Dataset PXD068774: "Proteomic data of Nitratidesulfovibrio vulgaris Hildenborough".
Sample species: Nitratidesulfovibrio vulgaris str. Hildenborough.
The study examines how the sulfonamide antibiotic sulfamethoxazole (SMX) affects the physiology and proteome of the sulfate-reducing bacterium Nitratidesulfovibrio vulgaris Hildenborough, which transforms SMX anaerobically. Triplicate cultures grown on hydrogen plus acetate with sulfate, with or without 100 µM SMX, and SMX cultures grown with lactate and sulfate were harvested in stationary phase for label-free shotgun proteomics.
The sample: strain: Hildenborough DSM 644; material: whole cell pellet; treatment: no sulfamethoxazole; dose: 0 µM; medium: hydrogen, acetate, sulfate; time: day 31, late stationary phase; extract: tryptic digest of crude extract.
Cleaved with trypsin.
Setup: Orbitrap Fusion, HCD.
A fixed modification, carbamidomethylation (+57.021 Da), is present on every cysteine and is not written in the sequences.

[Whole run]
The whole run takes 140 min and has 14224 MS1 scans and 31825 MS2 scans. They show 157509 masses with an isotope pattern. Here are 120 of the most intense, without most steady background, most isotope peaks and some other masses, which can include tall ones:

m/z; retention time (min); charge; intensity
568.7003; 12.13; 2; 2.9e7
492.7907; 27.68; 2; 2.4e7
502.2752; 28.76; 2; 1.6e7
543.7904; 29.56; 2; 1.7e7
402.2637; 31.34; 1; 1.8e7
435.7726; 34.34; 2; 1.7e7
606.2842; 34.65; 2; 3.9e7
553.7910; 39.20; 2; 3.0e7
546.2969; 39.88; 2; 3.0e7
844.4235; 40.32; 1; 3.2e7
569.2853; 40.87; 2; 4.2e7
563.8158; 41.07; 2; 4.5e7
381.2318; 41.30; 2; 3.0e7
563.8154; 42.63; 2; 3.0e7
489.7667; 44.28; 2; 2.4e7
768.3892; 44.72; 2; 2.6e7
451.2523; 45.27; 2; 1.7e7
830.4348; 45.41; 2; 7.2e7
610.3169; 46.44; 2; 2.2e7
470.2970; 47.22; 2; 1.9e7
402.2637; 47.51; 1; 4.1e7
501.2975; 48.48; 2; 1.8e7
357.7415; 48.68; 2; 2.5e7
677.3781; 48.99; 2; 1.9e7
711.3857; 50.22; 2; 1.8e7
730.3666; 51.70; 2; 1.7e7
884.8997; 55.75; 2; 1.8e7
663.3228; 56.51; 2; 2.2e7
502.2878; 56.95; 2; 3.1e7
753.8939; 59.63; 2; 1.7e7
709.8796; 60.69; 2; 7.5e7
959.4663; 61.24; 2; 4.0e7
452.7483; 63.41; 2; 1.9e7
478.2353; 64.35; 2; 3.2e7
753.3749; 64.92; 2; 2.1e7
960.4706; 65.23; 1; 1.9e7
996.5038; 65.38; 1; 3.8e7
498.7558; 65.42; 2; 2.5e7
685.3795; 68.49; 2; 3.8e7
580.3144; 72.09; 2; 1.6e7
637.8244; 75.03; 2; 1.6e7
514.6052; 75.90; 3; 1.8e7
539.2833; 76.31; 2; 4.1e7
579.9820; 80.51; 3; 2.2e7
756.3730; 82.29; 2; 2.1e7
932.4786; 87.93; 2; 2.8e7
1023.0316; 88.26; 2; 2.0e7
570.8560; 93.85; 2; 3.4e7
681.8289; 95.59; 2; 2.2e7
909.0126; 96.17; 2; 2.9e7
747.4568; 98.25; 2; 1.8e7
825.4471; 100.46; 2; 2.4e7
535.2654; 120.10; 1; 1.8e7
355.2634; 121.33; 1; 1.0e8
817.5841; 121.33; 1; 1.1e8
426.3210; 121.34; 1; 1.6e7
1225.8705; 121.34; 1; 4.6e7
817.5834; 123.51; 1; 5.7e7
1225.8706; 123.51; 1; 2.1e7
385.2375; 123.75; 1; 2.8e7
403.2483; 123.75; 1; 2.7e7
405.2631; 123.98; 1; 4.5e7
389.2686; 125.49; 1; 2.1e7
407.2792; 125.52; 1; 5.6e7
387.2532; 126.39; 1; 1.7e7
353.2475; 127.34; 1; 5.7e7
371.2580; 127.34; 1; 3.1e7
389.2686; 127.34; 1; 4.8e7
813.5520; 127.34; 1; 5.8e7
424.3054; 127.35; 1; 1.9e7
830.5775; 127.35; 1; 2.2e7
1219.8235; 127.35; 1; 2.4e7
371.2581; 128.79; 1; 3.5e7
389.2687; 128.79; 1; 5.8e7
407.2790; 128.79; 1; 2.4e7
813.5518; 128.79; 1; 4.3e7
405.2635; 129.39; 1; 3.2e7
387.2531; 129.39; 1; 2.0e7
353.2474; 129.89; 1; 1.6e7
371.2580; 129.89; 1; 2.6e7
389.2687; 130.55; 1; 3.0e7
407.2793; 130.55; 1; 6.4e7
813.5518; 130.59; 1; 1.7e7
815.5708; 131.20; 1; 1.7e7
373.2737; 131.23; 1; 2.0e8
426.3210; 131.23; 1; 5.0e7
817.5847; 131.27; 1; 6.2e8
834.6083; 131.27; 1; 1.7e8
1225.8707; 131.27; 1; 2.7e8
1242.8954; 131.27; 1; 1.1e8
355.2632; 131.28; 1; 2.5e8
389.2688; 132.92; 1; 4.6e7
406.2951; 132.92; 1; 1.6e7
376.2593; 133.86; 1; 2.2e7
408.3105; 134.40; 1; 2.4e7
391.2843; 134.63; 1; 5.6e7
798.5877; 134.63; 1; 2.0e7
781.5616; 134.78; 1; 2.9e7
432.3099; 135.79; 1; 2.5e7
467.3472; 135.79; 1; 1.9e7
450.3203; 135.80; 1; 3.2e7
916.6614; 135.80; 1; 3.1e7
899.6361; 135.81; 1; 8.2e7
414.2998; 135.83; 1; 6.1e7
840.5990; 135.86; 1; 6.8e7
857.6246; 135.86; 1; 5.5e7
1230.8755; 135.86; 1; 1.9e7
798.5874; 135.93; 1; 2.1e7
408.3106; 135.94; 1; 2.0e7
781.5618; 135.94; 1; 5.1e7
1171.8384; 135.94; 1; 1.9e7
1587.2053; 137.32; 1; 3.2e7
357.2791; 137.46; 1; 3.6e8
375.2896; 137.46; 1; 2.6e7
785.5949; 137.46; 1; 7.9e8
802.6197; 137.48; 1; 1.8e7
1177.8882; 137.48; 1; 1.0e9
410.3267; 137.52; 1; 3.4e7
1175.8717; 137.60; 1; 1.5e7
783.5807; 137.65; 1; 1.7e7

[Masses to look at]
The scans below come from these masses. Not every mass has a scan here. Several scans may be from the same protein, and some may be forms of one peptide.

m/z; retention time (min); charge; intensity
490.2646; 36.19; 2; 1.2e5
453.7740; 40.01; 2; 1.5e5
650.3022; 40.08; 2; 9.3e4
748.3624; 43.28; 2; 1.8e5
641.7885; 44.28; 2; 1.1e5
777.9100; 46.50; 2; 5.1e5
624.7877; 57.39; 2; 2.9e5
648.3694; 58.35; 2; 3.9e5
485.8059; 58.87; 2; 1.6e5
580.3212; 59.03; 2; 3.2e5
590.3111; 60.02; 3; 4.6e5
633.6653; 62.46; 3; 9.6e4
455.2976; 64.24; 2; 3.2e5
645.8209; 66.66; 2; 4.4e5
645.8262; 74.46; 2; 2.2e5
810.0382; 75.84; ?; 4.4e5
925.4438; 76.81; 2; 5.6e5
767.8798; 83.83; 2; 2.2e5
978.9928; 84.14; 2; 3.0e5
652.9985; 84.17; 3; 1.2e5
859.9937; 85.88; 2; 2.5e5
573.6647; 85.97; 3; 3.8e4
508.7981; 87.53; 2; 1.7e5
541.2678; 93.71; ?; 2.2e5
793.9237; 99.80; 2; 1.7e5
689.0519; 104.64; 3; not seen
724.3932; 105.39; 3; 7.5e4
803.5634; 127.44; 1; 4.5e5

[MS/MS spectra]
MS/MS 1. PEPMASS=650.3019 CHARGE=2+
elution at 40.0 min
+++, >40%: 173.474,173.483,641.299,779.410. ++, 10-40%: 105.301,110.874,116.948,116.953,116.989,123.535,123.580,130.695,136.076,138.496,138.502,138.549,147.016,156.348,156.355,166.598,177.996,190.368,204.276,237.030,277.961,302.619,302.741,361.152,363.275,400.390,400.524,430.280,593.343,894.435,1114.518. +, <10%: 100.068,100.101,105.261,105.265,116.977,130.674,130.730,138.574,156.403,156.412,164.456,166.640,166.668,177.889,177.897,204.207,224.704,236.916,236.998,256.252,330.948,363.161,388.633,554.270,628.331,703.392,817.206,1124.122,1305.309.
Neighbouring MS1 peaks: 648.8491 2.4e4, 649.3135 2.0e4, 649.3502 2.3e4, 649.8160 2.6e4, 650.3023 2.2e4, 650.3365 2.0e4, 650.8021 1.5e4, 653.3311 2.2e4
Proposed sequence: QGGYDGEYGVVR - probable
Source protein: DNA 3'-5' helicase (DVU_0453, Q72EW5)
Peak annotations:
y4+: 430.280
y5+: 593.343
y7+: 779.410
y8+: 894.435
y10+: 1114.518
prec-H2O++: 641.299
imm(Y): 136.076

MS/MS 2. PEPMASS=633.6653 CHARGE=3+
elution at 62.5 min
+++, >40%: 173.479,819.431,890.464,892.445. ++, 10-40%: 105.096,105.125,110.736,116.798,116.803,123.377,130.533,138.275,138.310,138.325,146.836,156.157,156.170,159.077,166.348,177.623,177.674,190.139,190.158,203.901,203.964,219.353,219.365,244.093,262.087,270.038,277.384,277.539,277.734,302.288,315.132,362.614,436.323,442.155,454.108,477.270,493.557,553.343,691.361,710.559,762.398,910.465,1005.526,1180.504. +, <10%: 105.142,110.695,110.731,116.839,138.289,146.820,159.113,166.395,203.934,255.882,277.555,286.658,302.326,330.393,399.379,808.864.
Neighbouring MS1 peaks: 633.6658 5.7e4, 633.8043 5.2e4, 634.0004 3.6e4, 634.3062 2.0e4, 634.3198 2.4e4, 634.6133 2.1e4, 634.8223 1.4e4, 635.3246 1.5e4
Proposed sequence: DAGAGGIISPAVAGADVATSAK - probable
Source protein: DNA 3'-5' helicase (DVU_0453, Q72EW5)
Peak annotations:
y5+: 477.270
y7+: 691.361
y8+: 762.398
y9+: 819.431
y10+: 890.464
b3+: 244.093
b4+: 315.132
b11+: 910.465
b11-H2O+: 892.445
a2+: 159.077

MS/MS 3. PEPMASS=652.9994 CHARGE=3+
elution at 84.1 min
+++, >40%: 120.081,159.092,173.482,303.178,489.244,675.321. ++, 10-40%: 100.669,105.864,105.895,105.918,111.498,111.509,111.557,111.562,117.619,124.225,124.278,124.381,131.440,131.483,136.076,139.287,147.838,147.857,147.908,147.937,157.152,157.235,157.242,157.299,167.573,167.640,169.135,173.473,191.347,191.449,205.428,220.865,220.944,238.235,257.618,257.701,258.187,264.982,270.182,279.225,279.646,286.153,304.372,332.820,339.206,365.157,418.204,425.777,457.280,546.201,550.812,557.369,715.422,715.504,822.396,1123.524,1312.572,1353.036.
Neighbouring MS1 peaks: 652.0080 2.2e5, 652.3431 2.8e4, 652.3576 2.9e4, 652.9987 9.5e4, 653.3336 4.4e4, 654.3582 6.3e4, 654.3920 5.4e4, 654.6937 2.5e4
Proposed sequence: LGVPVAAPETEAFWADQR - probable
Source protein: DNA 3'-5' helicase (DVU_0453, Q72EW5)
Peak annotations:
y2+: 303.178
y3+: 418.204
y4+: 489.244
y5+: 675.321
y6+: 822.396
y9+: 1123.524
b3+: 270.182
y2-NH3+: 286.153
int PVAA: 339.206
imm(F): 120.081
imm(W): 159.092

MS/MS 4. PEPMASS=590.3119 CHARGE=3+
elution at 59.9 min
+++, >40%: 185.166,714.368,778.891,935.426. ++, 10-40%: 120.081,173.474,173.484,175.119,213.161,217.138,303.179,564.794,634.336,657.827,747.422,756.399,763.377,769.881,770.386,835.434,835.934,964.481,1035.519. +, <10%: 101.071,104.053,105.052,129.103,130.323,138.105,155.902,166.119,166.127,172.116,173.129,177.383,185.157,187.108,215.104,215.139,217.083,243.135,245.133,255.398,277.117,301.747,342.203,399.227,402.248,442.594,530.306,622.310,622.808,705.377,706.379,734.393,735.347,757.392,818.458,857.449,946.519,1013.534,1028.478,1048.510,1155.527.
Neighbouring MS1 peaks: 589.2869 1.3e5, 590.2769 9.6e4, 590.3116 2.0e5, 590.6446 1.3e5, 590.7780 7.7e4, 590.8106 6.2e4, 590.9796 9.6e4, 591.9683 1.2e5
Proposed sequence: VLELADRDTPEQVAGR - secure
Source protein: DNA 3'-5' helicase (DVU_0453, Q72EW5)
Peak annotations:
y1+: 175.119
y3+: 303.179
y4+: 402.248
y5+: 530.306
y7+: 756.399
y8+: 857.449
y10++: 564.794
y11++: 622.310
y12++: 657.827
y13++: 714.368
y14++: 778.891
y15++: 835.434
b2+: 213.161
b3+: 342.203
b7++: 399.227
b9+: 1013.534
y14-H2O++: 769.881
a2+: 185.166
int LE-CO: 215.139
int DT: 217.083
int LE: 243.135
imm(Q): 101.071
y11++ isotope: 622.808
y14-H2O++ isotope: 770.386
y15++ isotope: 835.934

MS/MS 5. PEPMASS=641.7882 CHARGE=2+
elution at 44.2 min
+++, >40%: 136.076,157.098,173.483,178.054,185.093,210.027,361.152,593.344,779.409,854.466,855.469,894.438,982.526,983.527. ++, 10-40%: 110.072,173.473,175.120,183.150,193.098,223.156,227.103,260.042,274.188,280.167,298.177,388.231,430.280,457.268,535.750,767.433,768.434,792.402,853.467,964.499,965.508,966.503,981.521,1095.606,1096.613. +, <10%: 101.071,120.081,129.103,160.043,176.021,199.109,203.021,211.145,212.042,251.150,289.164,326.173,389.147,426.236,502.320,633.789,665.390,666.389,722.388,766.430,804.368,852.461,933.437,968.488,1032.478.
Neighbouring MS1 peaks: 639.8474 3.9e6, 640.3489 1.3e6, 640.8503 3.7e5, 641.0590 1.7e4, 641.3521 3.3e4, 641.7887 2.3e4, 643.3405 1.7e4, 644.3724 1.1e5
Against scan 1, the neutral mass is about 17.03 Da lighter. Shared peaks include scan 1's y4+, y5+, y7+ and y8+.
Proposed sequence: [Gln->pyro-Glu]-QGGYDGEYGVVR - secure
Source protein: DNA 3'-5' helicase (DVU_0453, Q72EW5)
Peak annotations:
y1+: 175.120
y2+: 274.188
y4+: 430.280
y5+: 593.344
y6+: 722.388
y7+: 779.409
y8+: 894.438
b4+: 389.147
a4+: 361.152
imm(Q): 101.071
imm(Y): 136.076

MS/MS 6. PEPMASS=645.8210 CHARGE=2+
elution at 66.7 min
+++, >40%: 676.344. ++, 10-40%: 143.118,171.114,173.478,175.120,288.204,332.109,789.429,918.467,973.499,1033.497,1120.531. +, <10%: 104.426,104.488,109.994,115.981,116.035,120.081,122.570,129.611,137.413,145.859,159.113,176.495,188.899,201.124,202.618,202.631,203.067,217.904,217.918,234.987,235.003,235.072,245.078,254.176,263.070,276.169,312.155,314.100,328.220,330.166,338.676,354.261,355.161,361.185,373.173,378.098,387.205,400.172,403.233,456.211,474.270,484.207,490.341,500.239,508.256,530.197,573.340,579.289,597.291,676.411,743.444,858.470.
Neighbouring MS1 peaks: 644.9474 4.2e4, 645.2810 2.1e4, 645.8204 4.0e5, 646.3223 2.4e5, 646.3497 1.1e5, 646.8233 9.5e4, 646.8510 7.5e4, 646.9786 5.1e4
Proposed sequence: GLSDELPAFADR - secure
Source protein: DNA 3'-5' helicase (DVU_0453, Q72EW5)
Peak annotations:
y1+: 175.120
y3+: 361.185
y4+: 508.256
y5+: 579.289
y6+: 676.344
y6++: 338.676
y7+: 789.429
y8+: 918.467
y9+: 1033.497
y10+: 1120.531
b2+: 171.114
b4+: 373.173
y6-NH3++: 330.166
b4-H2O+: 355.161
b5-H2O+: 484.207
b6-H2O+: 597.291
a2+: 143.118
int LS: 201.124
int SD: 203.067
int DE: 245.078
int SDE-H2O: 314.100
int SDE: 332.109
int PAFA: 387.205
imm(F): 120.081

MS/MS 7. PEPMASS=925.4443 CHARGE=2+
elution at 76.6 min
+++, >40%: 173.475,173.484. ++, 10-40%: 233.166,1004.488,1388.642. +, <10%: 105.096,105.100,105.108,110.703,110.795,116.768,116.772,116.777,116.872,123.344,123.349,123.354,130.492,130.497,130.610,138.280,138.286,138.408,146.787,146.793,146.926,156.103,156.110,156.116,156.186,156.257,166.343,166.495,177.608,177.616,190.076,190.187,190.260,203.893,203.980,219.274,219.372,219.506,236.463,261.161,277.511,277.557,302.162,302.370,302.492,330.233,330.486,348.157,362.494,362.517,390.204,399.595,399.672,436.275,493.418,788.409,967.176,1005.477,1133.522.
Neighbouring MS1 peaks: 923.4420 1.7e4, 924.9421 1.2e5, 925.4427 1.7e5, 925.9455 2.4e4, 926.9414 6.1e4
Proposed sequence: LFEAPSAESEAAWIGDR at M+1 - favoured
Source protein: DNA 3'-5' helicase (DVU_0453, Q72EW5), if the peptide is right
Peak annotations:
y7+: 788.409
y9+: 1004.488
y10+: 1133.522
y13+: 1388.642
b2+: 261.161
b3+: 390.204
a2+: 233.166

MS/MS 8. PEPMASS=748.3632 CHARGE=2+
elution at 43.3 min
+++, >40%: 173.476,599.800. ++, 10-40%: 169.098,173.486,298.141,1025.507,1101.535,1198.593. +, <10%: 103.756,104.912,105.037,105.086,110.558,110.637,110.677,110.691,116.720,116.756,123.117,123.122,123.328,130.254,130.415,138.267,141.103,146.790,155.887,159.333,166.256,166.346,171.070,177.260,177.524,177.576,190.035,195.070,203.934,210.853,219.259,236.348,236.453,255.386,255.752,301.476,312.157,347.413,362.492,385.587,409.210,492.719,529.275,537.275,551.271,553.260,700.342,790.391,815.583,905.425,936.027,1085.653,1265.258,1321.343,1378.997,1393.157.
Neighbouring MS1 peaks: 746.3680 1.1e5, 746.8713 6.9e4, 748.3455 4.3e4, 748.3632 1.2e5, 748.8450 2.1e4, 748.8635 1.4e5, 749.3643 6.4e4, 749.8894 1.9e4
Proposed sequence: PAEPPVDFNPEQR - secure
Source protein: DNA 3'-5' helicase (DVU_0453, Q72EW5)
Peak annotations:
y4+: 529.275
y6+: 790.391
y7+: 905.425
y9+: 1101.535
y9++: 551.271
y10+: 1198.593
y10++: 599.800
b2+: 169.098
b3+: 298.141
a2+: 141.103
int PVD: 312.157
int PPVD: 409.210

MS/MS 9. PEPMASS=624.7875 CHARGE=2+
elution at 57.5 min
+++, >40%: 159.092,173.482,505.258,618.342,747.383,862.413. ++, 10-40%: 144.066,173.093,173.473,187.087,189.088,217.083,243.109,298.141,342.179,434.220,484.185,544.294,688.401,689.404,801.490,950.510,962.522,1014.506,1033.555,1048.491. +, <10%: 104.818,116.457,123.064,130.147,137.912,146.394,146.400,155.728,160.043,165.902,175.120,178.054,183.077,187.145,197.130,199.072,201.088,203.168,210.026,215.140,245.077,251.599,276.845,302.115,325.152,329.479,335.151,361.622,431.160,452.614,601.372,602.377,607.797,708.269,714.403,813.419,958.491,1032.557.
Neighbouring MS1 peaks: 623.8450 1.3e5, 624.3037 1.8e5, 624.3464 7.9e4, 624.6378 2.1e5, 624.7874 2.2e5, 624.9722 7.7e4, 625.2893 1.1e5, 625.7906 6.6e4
Proposed sequence: EAWDELAVCR - secure
Source protein: DNA 3'-5' helicase (DVU_0453, Q72EW5)
Peak annotations:
y1+: 175.120
y2+: 335.151
y3+: 434.220
y4+: 505.258
y5+: 618.342
y6+: 747.383
y7+: 862.413
y8+: 1048.491
b2+: 201.088
b2-H2O+: 183.077
b4-H2O+: 484.185
a2+: 173.093
int DE-CO: 217.083
int DE: 245.077
int WD: 302.115
int WDE: 431.160
imm(W): 159.092
Apparently also in the isolation window: LTACISEAIIR, charge 2, m/z 623.84; its peaks: b2+ 215.140, y5+ 601.372, y6+ 688.401, y7+ 801.490, y9+ 1032.557

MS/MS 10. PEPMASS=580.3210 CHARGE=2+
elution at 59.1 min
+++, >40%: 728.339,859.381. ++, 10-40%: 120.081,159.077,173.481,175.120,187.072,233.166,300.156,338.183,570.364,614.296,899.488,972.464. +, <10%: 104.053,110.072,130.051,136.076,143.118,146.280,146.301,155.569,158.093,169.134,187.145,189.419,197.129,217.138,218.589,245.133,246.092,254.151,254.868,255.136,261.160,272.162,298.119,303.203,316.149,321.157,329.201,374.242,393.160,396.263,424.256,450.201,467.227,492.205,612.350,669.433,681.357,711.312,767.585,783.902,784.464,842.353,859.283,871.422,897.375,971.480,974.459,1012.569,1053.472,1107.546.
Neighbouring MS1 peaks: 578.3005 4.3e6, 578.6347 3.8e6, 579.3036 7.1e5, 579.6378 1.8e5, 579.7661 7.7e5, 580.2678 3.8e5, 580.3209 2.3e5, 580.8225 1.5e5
Proposed sequence: FLDDVPVAGVK - secure
Source protein: DNA 3'-5' helicase (DVU_0453, Q72EW5)
Peak annotations:
y3+: 303.203
y4+: 374.242
y6+: 570.364
y7+: 669.433
y8+: 784.464
y9+: 899.488
y10+: 1012.569
b2+: 261.160
a2+: 233.166
imm(F): 120.081
Apparently also in the isolation window: DAIMNFEYR, charge 2, m/z 579.77; its peaks: y1+ 175.120, b2+ 187.072, b3+ 300.156, y2+ 338.183, y3+ 467.227, y4+ 614.296, y5+ 728.339, y6+ 859.381, y7+ 972.464

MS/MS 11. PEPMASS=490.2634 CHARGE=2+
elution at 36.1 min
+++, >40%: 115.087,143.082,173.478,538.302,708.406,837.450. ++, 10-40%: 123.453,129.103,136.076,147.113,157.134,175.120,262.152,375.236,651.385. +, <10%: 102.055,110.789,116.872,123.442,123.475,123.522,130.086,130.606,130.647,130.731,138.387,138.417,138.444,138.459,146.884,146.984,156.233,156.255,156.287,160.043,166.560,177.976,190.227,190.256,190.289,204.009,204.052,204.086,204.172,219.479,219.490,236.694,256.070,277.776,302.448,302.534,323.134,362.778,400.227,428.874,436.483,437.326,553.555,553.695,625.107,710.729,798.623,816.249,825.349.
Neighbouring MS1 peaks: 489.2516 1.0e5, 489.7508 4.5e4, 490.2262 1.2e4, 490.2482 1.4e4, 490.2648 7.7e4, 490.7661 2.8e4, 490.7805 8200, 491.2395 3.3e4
Proposed sequence: AAEGLYLSR - secure
Source protein: DNA 3'-5' helicase (DVU_0453, Q72EW5)
Peak annotations:
y1+: 175.120
y2+: 262.152
y3+: 375.236
y4+: 538.302
y5+: 651.385
y6+: 708.406
y7+: 837.450
b2+: 143.082
a2+: 115.087
imm(E): 102.055
imm(Y): 136.076

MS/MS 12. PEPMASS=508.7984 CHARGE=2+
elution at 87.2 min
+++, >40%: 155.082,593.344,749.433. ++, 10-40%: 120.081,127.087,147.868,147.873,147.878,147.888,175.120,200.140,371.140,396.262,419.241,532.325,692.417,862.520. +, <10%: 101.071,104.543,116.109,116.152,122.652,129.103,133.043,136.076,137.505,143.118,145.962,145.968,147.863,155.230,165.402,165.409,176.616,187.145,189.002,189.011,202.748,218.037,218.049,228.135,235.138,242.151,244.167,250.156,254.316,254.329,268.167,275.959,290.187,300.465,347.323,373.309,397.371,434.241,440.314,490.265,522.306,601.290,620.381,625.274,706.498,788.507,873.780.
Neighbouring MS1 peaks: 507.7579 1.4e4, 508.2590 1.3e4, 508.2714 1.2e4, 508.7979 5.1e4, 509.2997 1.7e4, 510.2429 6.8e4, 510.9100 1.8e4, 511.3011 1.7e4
Proposed sequence: GPLGVAAYLR - secure
Source protein: DNA 3'-5' helicase (DVU_0453, Q72EW5)
Peak annotations:
y1+: 175.120
y4+: 522.306
y5+: 593.344
y6+: 692.417
y7+: 749.433
y8+: 862.520
b2+: 155.082
b3+: 268.167
y3-NH3+: 434.241
b3-H2O+: 250.156
a2+: 127.087
int GVA: 228.135
int VAA: 242.151
imm(Y): 136.076

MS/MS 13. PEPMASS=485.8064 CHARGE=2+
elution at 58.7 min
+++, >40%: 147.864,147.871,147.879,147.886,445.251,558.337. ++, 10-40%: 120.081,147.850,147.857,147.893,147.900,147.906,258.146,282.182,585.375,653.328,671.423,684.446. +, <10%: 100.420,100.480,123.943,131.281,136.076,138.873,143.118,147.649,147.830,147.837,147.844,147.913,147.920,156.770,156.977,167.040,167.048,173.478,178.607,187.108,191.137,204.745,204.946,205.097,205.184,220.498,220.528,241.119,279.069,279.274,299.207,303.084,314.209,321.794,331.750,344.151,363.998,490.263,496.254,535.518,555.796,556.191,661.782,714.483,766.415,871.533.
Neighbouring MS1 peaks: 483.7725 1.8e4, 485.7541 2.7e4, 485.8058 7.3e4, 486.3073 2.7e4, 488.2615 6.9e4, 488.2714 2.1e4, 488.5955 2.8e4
Proposed sequence: VSLILAAAGR - secure
Source protein: DNA 3'-5' helicase (DVU_0453, Q72EW5)
Peak annotations:
y5+: 445.251
y6+: 558.337
y7+: 671.423
y9+: 871.533
b2+: 187.108
b3-H2O+: 282.182

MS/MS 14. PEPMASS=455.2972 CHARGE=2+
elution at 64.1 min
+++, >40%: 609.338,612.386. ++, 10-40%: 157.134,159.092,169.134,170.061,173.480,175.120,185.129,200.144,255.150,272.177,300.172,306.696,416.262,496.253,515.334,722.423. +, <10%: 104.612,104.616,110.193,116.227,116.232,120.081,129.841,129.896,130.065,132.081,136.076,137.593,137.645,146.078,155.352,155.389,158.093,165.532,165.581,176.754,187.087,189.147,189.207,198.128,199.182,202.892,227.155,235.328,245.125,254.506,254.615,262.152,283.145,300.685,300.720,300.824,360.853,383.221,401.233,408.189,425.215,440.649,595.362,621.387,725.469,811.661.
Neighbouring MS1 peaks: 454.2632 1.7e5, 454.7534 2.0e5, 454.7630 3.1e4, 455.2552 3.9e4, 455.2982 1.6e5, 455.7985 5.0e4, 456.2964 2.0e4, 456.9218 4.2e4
Proposed sequence: ALIPVLQR - secure
Source protein: DNA 3'-5' helicase (DVU_0453, Q72EW5)
Peak annotations:
y1+: 175.120
y3+: 416.262
y4+: 515.334
y5+: 612.386
y5++: 306.696
y6+: 725.469
b2+: 185.129
y1-NH3+: 158.093
y5-NH3+: 595.362
a2+: 157.134
Apparently also in the isolation window: WLIAYSR, charge 2, m/z 454.75; its peaks: y2+ 262.152, b2+ 300.172, y3+ 425.215, y4+ 496.253, y5+ 609.338, y6+ 722.423

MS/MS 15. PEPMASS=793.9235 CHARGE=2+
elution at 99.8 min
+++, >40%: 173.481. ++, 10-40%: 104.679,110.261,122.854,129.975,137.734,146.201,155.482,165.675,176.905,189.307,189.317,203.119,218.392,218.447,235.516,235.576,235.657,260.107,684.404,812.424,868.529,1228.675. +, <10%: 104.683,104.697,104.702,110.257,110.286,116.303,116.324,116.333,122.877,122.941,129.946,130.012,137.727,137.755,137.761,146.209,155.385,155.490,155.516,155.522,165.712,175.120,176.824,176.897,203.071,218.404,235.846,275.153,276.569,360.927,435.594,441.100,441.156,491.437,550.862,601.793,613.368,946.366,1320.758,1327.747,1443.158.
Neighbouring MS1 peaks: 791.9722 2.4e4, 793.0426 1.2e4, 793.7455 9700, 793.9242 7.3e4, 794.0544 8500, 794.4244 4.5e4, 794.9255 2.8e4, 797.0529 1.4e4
Proposed sequence: MQVCSLALAPLLDR - probable
Source protein: DNA 3'-5' helicase (DVU_0453, Q72EW5)
Peak annotations:
y1+: 175.120
y5+: 613.368
y6+: 684.404
y8+: 868.529
y11+: 1228.675
y12+: 1327.747
b2+: 260.107

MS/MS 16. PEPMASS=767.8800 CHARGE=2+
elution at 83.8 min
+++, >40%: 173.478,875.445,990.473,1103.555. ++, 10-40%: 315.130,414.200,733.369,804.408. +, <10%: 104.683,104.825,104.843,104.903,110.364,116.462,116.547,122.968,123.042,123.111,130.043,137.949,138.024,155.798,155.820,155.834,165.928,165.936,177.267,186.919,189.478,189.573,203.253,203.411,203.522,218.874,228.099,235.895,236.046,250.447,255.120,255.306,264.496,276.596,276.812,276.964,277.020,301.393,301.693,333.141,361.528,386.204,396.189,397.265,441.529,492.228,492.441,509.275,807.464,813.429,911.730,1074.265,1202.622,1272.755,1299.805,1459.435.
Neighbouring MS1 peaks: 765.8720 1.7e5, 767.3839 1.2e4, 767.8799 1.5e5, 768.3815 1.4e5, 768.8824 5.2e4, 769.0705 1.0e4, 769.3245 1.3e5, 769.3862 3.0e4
Proposed sequence: SSASVLDAAGALMEGR - probable
Source protein: DNA 3'-5' helicase (DVU_0453, Q72EW5)
Peak annotations:
y4+: 492.228
y7+: 733.369
y8+: 804.408
y9+: 875.445
y10+: 990.473
y11+: 1103.555
y12+: 1202.622
b4+: 333.141
b3-H2O+: 228.099
b4-H2O+: 315.130
b5-H2O+: 414.200

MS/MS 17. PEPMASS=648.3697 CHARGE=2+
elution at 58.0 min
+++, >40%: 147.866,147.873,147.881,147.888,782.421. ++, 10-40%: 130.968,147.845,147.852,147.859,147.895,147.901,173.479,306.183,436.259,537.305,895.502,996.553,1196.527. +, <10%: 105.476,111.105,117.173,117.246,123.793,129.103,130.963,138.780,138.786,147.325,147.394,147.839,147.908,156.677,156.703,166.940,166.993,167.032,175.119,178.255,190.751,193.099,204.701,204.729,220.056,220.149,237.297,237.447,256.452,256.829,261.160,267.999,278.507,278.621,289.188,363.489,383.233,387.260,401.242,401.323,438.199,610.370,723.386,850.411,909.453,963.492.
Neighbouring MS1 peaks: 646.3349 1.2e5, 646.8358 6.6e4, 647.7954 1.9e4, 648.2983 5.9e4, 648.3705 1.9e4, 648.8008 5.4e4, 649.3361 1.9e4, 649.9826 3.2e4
Proposed sequence: LSVTLGDGAPLPR - probable
Source protein: DNA 3'-5' helicase (DVU_0453, Q72EW5)
Peak annotations:
y1+: 175.119
y6+: 610.370
y8+: 782.421
y9+: 895.502
y10+: 996.553
b4+: 401.242
b4-H2O+: 383.233

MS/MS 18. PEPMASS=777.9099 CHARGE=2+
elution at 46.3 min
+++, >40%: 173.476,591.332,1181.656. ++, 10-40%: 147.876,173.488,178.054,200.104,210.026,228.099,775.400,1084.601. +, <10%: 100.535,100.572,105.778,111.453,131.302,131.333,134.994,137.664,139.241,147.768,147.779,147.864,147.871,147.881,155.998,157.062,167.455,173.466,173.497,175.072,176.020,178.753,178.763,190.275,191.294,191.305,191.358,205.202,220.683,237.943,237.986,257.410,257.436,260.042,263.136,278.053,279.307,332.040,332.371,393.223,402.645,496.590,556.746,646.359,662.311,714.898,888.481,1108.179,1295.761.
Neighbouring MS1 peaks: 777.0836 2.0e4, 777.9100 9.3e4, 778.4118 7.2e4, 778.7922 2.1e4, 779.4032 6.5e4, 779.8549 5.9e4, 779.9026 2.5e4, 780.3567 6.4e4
Proposed sequence: SSAQPPVLLSEEAAR - probable
Source protein: DNA 3'-5' helicase (DVU_0453, Q72EW5)
Peak annotations:
y6+: 662.311
y7+: 775.400
y8+: 888.481
y10+: 1084.601
y11+: 1181.656
y11++: 591.332
b2+: 175.072
y12-H2O++: 646.359
b2-H2O+: 157.062
b3-H2O+: 228.099
int AQ: 200.104

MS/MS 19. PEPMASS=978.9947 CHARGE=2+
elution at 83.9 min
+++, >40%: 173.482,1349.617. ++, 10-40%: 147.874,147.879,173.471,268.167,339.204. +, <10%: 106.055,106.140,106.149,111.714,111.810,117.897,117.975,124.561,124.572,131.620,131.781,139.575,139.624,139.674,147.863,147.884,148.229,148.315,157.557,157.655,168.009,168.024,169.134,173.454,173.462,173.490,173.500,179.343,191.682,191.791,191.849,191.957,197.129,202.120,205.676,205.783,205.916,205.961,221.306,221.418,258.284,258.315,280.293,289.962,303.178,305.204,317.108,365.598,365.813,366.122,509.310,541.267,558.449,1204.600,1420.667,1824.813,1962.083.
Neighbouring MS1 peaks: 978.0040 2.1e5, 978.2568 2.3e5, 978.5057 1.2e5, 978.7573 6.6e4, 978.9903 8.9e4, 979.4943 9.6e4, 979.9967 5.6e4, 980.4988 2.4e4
Proposed sequence: LGVPVAAPETEAFWADQR - uncertain
Source protein: DNA 3'-5' helicase (DVU_0453, Q72EW5), if the peptide is right
Peak annotations:
y2+: 303.178
y11+: 1349.617
y12+: 1420.667

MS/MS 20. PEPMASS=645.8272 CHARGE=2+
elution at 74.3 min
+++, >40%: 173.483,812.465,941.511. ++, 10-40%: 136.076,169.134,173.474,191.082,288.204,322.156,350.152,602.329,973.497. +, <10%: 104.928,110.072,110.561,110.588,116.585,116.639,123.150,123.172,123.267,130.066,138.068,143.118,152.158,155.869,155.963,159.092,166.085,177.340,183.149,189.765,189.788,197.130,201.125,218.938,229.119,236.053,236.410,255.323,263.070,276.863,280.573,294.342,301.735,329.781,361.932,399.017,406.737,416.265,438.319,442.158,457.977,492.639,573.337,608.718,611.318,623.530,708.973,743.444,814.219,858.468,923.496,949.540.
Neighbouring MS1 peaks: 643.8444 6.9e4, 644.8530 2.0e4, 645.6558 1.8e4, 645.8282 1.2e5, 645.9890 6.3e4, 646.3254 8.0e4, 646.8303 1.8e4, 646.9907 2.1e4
Proposed sequence: YWEPLGEGIAR - probable
Source protein: DNA 3'-5' helicase (DVU_0453, Q72EW5)
Peak annotations:
y4+: 416.265
y6+: 602.329
y8+: 812.465
y8++: 406.737
y9+: 941.511
b2+: 350.152
y9-H2O+: 923.496
a2+: 322.156
imm(Y): 136.076
imm(W): 159.092

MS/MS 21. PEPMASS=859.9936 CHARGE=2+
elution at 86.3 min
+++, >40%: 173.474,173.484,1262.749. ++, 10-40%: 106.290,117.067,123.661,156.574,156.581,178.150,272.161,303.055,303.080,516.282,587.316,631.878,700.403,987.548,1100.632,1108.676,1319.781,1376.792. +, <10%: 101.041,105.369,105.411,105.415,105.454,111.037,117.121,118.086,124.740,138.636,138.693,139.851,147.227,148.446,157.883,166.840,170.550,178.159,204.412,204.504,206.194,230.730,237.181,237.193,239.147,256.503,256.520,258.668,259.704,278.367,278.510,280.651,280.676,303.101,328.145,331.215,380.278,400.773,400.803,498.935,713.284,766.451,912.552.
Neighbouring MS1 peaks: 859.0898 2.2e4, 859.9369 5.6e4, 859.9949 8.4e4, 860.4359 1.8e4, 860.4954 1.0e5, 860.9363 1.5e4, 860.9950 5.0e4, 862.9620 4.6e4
Proposed sequence: SAIAGGPGPVLVLAGPGTGK - probable
Source protein: DNA 3'-5' helicase (DVU_0453, Q72EW5)
Peak annotations:
y6+: 516.282
y7+: 587.316
y8+: 700.403
y10+: 912.552
y12+: 1108.676
y14+: 1262.749
y14++: 631.878
y15+: 1319.781
y16+: 1376.792
b3+: 272.161

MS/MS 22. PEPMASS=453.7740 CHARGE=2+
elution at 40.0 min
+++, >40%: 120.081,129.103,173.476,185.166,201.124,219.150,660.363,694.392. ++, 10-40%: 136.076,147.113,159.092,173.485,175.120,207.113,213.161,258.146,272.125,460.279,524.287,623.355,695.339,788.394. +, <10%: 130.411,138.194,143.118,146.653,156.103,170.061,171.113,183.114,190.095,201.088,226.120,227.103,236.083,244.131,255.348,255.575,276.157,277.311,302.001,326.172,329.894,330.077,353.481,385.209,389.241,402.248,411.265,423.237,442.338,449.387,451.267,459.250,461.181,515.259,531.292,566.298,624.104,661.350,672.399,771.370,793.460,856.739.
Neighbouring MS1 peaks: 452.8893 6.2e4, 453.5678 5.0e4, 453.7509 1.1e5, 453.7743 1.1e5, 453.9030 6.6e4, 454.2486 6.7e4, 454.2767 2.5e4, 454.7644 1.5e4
Proposed sequence: IVAVTFTR - secure
Source protein: DNA 3'-5' helicase (DVU_0453, Q72EW5)
Peak annotations:
y1+: 175.120
y3+: 423.237
y4+: 524.287
y5+: 623.355
y6+: 694.392
y7+: 793.460
b2+: 213.161
a2+: 185.166
imm(F): 120.081

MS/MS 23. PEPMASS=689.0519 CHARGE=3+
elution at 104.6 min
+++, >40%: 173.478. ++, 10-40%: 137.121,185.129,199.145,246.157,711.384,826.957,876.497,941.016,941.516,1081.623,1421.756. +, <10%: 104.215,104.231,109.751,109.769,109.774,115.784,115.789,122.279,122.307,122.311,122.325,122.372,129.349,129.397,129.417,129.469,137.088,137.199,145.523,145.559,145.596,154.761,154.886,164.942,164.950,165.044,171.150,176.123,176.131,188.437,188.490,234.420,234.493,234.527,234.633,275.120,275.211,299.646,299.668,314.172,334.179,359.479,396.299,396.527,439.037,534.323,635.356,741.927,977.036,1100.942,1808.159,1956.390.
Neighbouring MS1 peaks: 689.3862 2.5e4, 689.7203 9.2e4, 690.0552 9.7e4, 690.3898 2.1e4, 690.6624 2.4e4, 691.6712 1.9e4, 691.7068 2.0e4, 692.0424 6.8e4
Proposed sequence: LAEVGNLVSDGRPILGLDAR - probable
Source protein: DNA 3'-5' helicase (DVU_0453, Q72EW5)
Peak annotations:
y2+: 246.157
y10++: 534.323
y12++: 635.356
y16++: 826.957
y17++: 876.497
y18++: 941.016
b2+: 185.129
b3+: 314.172
b14+: 1421.756
b14++: 711.384
y18++ isotope: 941.516

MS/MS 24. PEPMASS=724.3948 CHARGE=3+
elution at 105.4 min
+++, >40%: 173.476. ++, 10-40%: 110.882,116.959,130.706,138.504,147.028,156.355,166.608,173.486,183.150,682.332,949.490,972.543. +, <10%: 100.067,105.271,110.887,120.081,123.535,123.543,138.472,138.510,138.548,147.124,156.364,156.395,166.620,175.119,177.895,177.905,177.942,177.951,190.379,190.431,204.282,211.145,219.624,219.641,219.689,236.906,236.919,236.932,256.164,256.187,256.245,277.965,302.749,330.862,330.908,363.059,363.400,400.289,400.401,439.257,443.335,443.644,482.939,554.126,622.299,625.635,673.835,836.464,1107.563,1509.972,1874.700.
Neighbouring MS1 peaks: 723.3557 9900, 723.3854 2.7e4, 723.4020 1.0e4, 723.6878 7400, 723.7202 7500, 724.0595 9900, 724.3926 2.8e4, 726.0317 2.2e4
Proposed sequence: AALPLLDLGGAASAPAVHDTPGR at M+1 - uncertain
Source protein: DNA 3'-5' helicase (DVU_0453, Q72EW5), if the peptide is right
Peak annotations:
y1+: 175.119
y6+: 682.332
y9+: 949.490
y11+: 1107.563
b3+: 256.164
y15-NH3++: 673.835

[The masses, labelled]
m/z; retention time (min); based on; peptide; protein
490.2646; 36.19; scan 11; AAEGLYLSR; DNA 3'-5' helicase (Q72EW5)
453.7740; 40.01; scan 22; IVAVTFTR; DNA 3'-5' helicase (Q72EW5)
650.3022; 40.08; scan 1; QGGYDGEYGVVR; DNA 3'-5' helicase (Q72EW5)
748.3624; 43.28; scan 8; PAEPPVDFNPEQR; DNA 3'-5' helicase (Q72EW5)
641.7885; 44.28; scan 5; [Gln->pyro-Glu]-QGGYDGEYGVVR; DNA 3'-5' helicase (Q72EW5)
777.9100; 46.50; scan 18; SSAQPPVLLSEEAAR; DNA 3'-5' helicase (Q72EW5)
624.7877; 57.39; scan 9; EAWDELAVCR; DNA 3'-5' helicase (Q72EW5)
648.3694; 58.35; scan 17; LSVTLGDGAPLPR; DNA 3'-5' helicase (Q72EW5)
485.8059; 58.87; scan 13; VSLILAAAGR; DNA 3'-5' helicase (Q72EW5)
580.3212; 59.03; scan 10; FLDDVPVAGVK; DNA 3'-5' helicase (Q72EW5)
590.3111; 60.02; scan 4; VLELADRDTPEQVAGR; DNA 3'-5' helicase (Q72EW5)
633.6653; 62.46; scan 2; DAGAGGIISPAVAGADVATSAK; DNA 3'-5' helicase (Q72EW5)
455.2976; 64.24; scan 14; ALIPVLQR; DNA 3'-5' helicase (Q72EW5)
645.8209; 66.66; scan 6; GLSDELPAFADR; DNA 3'-5' helicase (Q72EW5)
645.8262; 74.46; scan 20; YWEPLGEGIAR; DNA 3'-5' helicase (Q72EW5)
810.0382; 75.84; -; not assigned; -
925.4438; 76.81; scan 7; LFEAPSAESEAAWIGDR at M+1 (uncertain); DNA 3'-5' helicase (Q72EW5), if the peptide is right
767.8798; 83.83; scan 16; SSASVLDAAGALMEGR; DNA 3'-5' helicase (Q72EW5)
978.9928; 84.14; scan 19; LGVPVAAPETEAFWADQR (uncertain); DNA 3'-5' helicase (Q72EW5), if the peptide is right
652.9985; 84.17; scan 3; LGVPVAAPETEAFWADQR; DNA 3'-5' helicase (Q72EW5)
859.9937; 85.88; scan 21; SAIAGGPGPVLVLAGPGTGK; DNA 3'-5' helicase (Q72EW5)
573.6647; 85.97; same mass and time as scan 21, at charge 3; SAIAGGPGPVLVLAGPGTGK; DNA 3'-5' helicase (Q72EW5)
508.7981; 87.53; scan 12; GPLGVAAYLR; DNA 3'-5' helicase (Q72EW5)
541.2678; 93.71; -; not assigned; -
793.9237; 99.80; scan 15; MQVCSLALAPLLDR; DNA 3'-5' helicase (Q72EW5)
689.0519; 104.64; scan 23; LAEVGNLVSDGRPILGLDAR; DNA 3'-5' helicase (Q72EW5)
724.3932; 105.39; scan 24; AALPLLDLGGAASAPAVHDTPGR at M+1 (uncertain); DNA 3'-5' helicase (Q72EW5), if the peptide is right
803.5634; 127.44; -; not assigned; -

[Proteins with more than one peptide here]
- Scans 1, 2, 3, 4, 5, 6, 8, 9, 10, 11, 12, 13, 14, 15, 16, 17, 18, 20, 21, 22 and 23: 20 peptides of DNA 3'-5' helicase (DVU_0453, Q72EW5). These scans cover residues 16-27, 73-92, 258-273, 328-338, 347-358, 405-426, 479-511, 532-539, 549-561, 576-590, 607-616, 619-632, 737-752, 826-833, 838-865, 891-900, 1012-1020 and 1038-1048 of its 1070 residues. Scans 7, 19 and 24 may belong here too.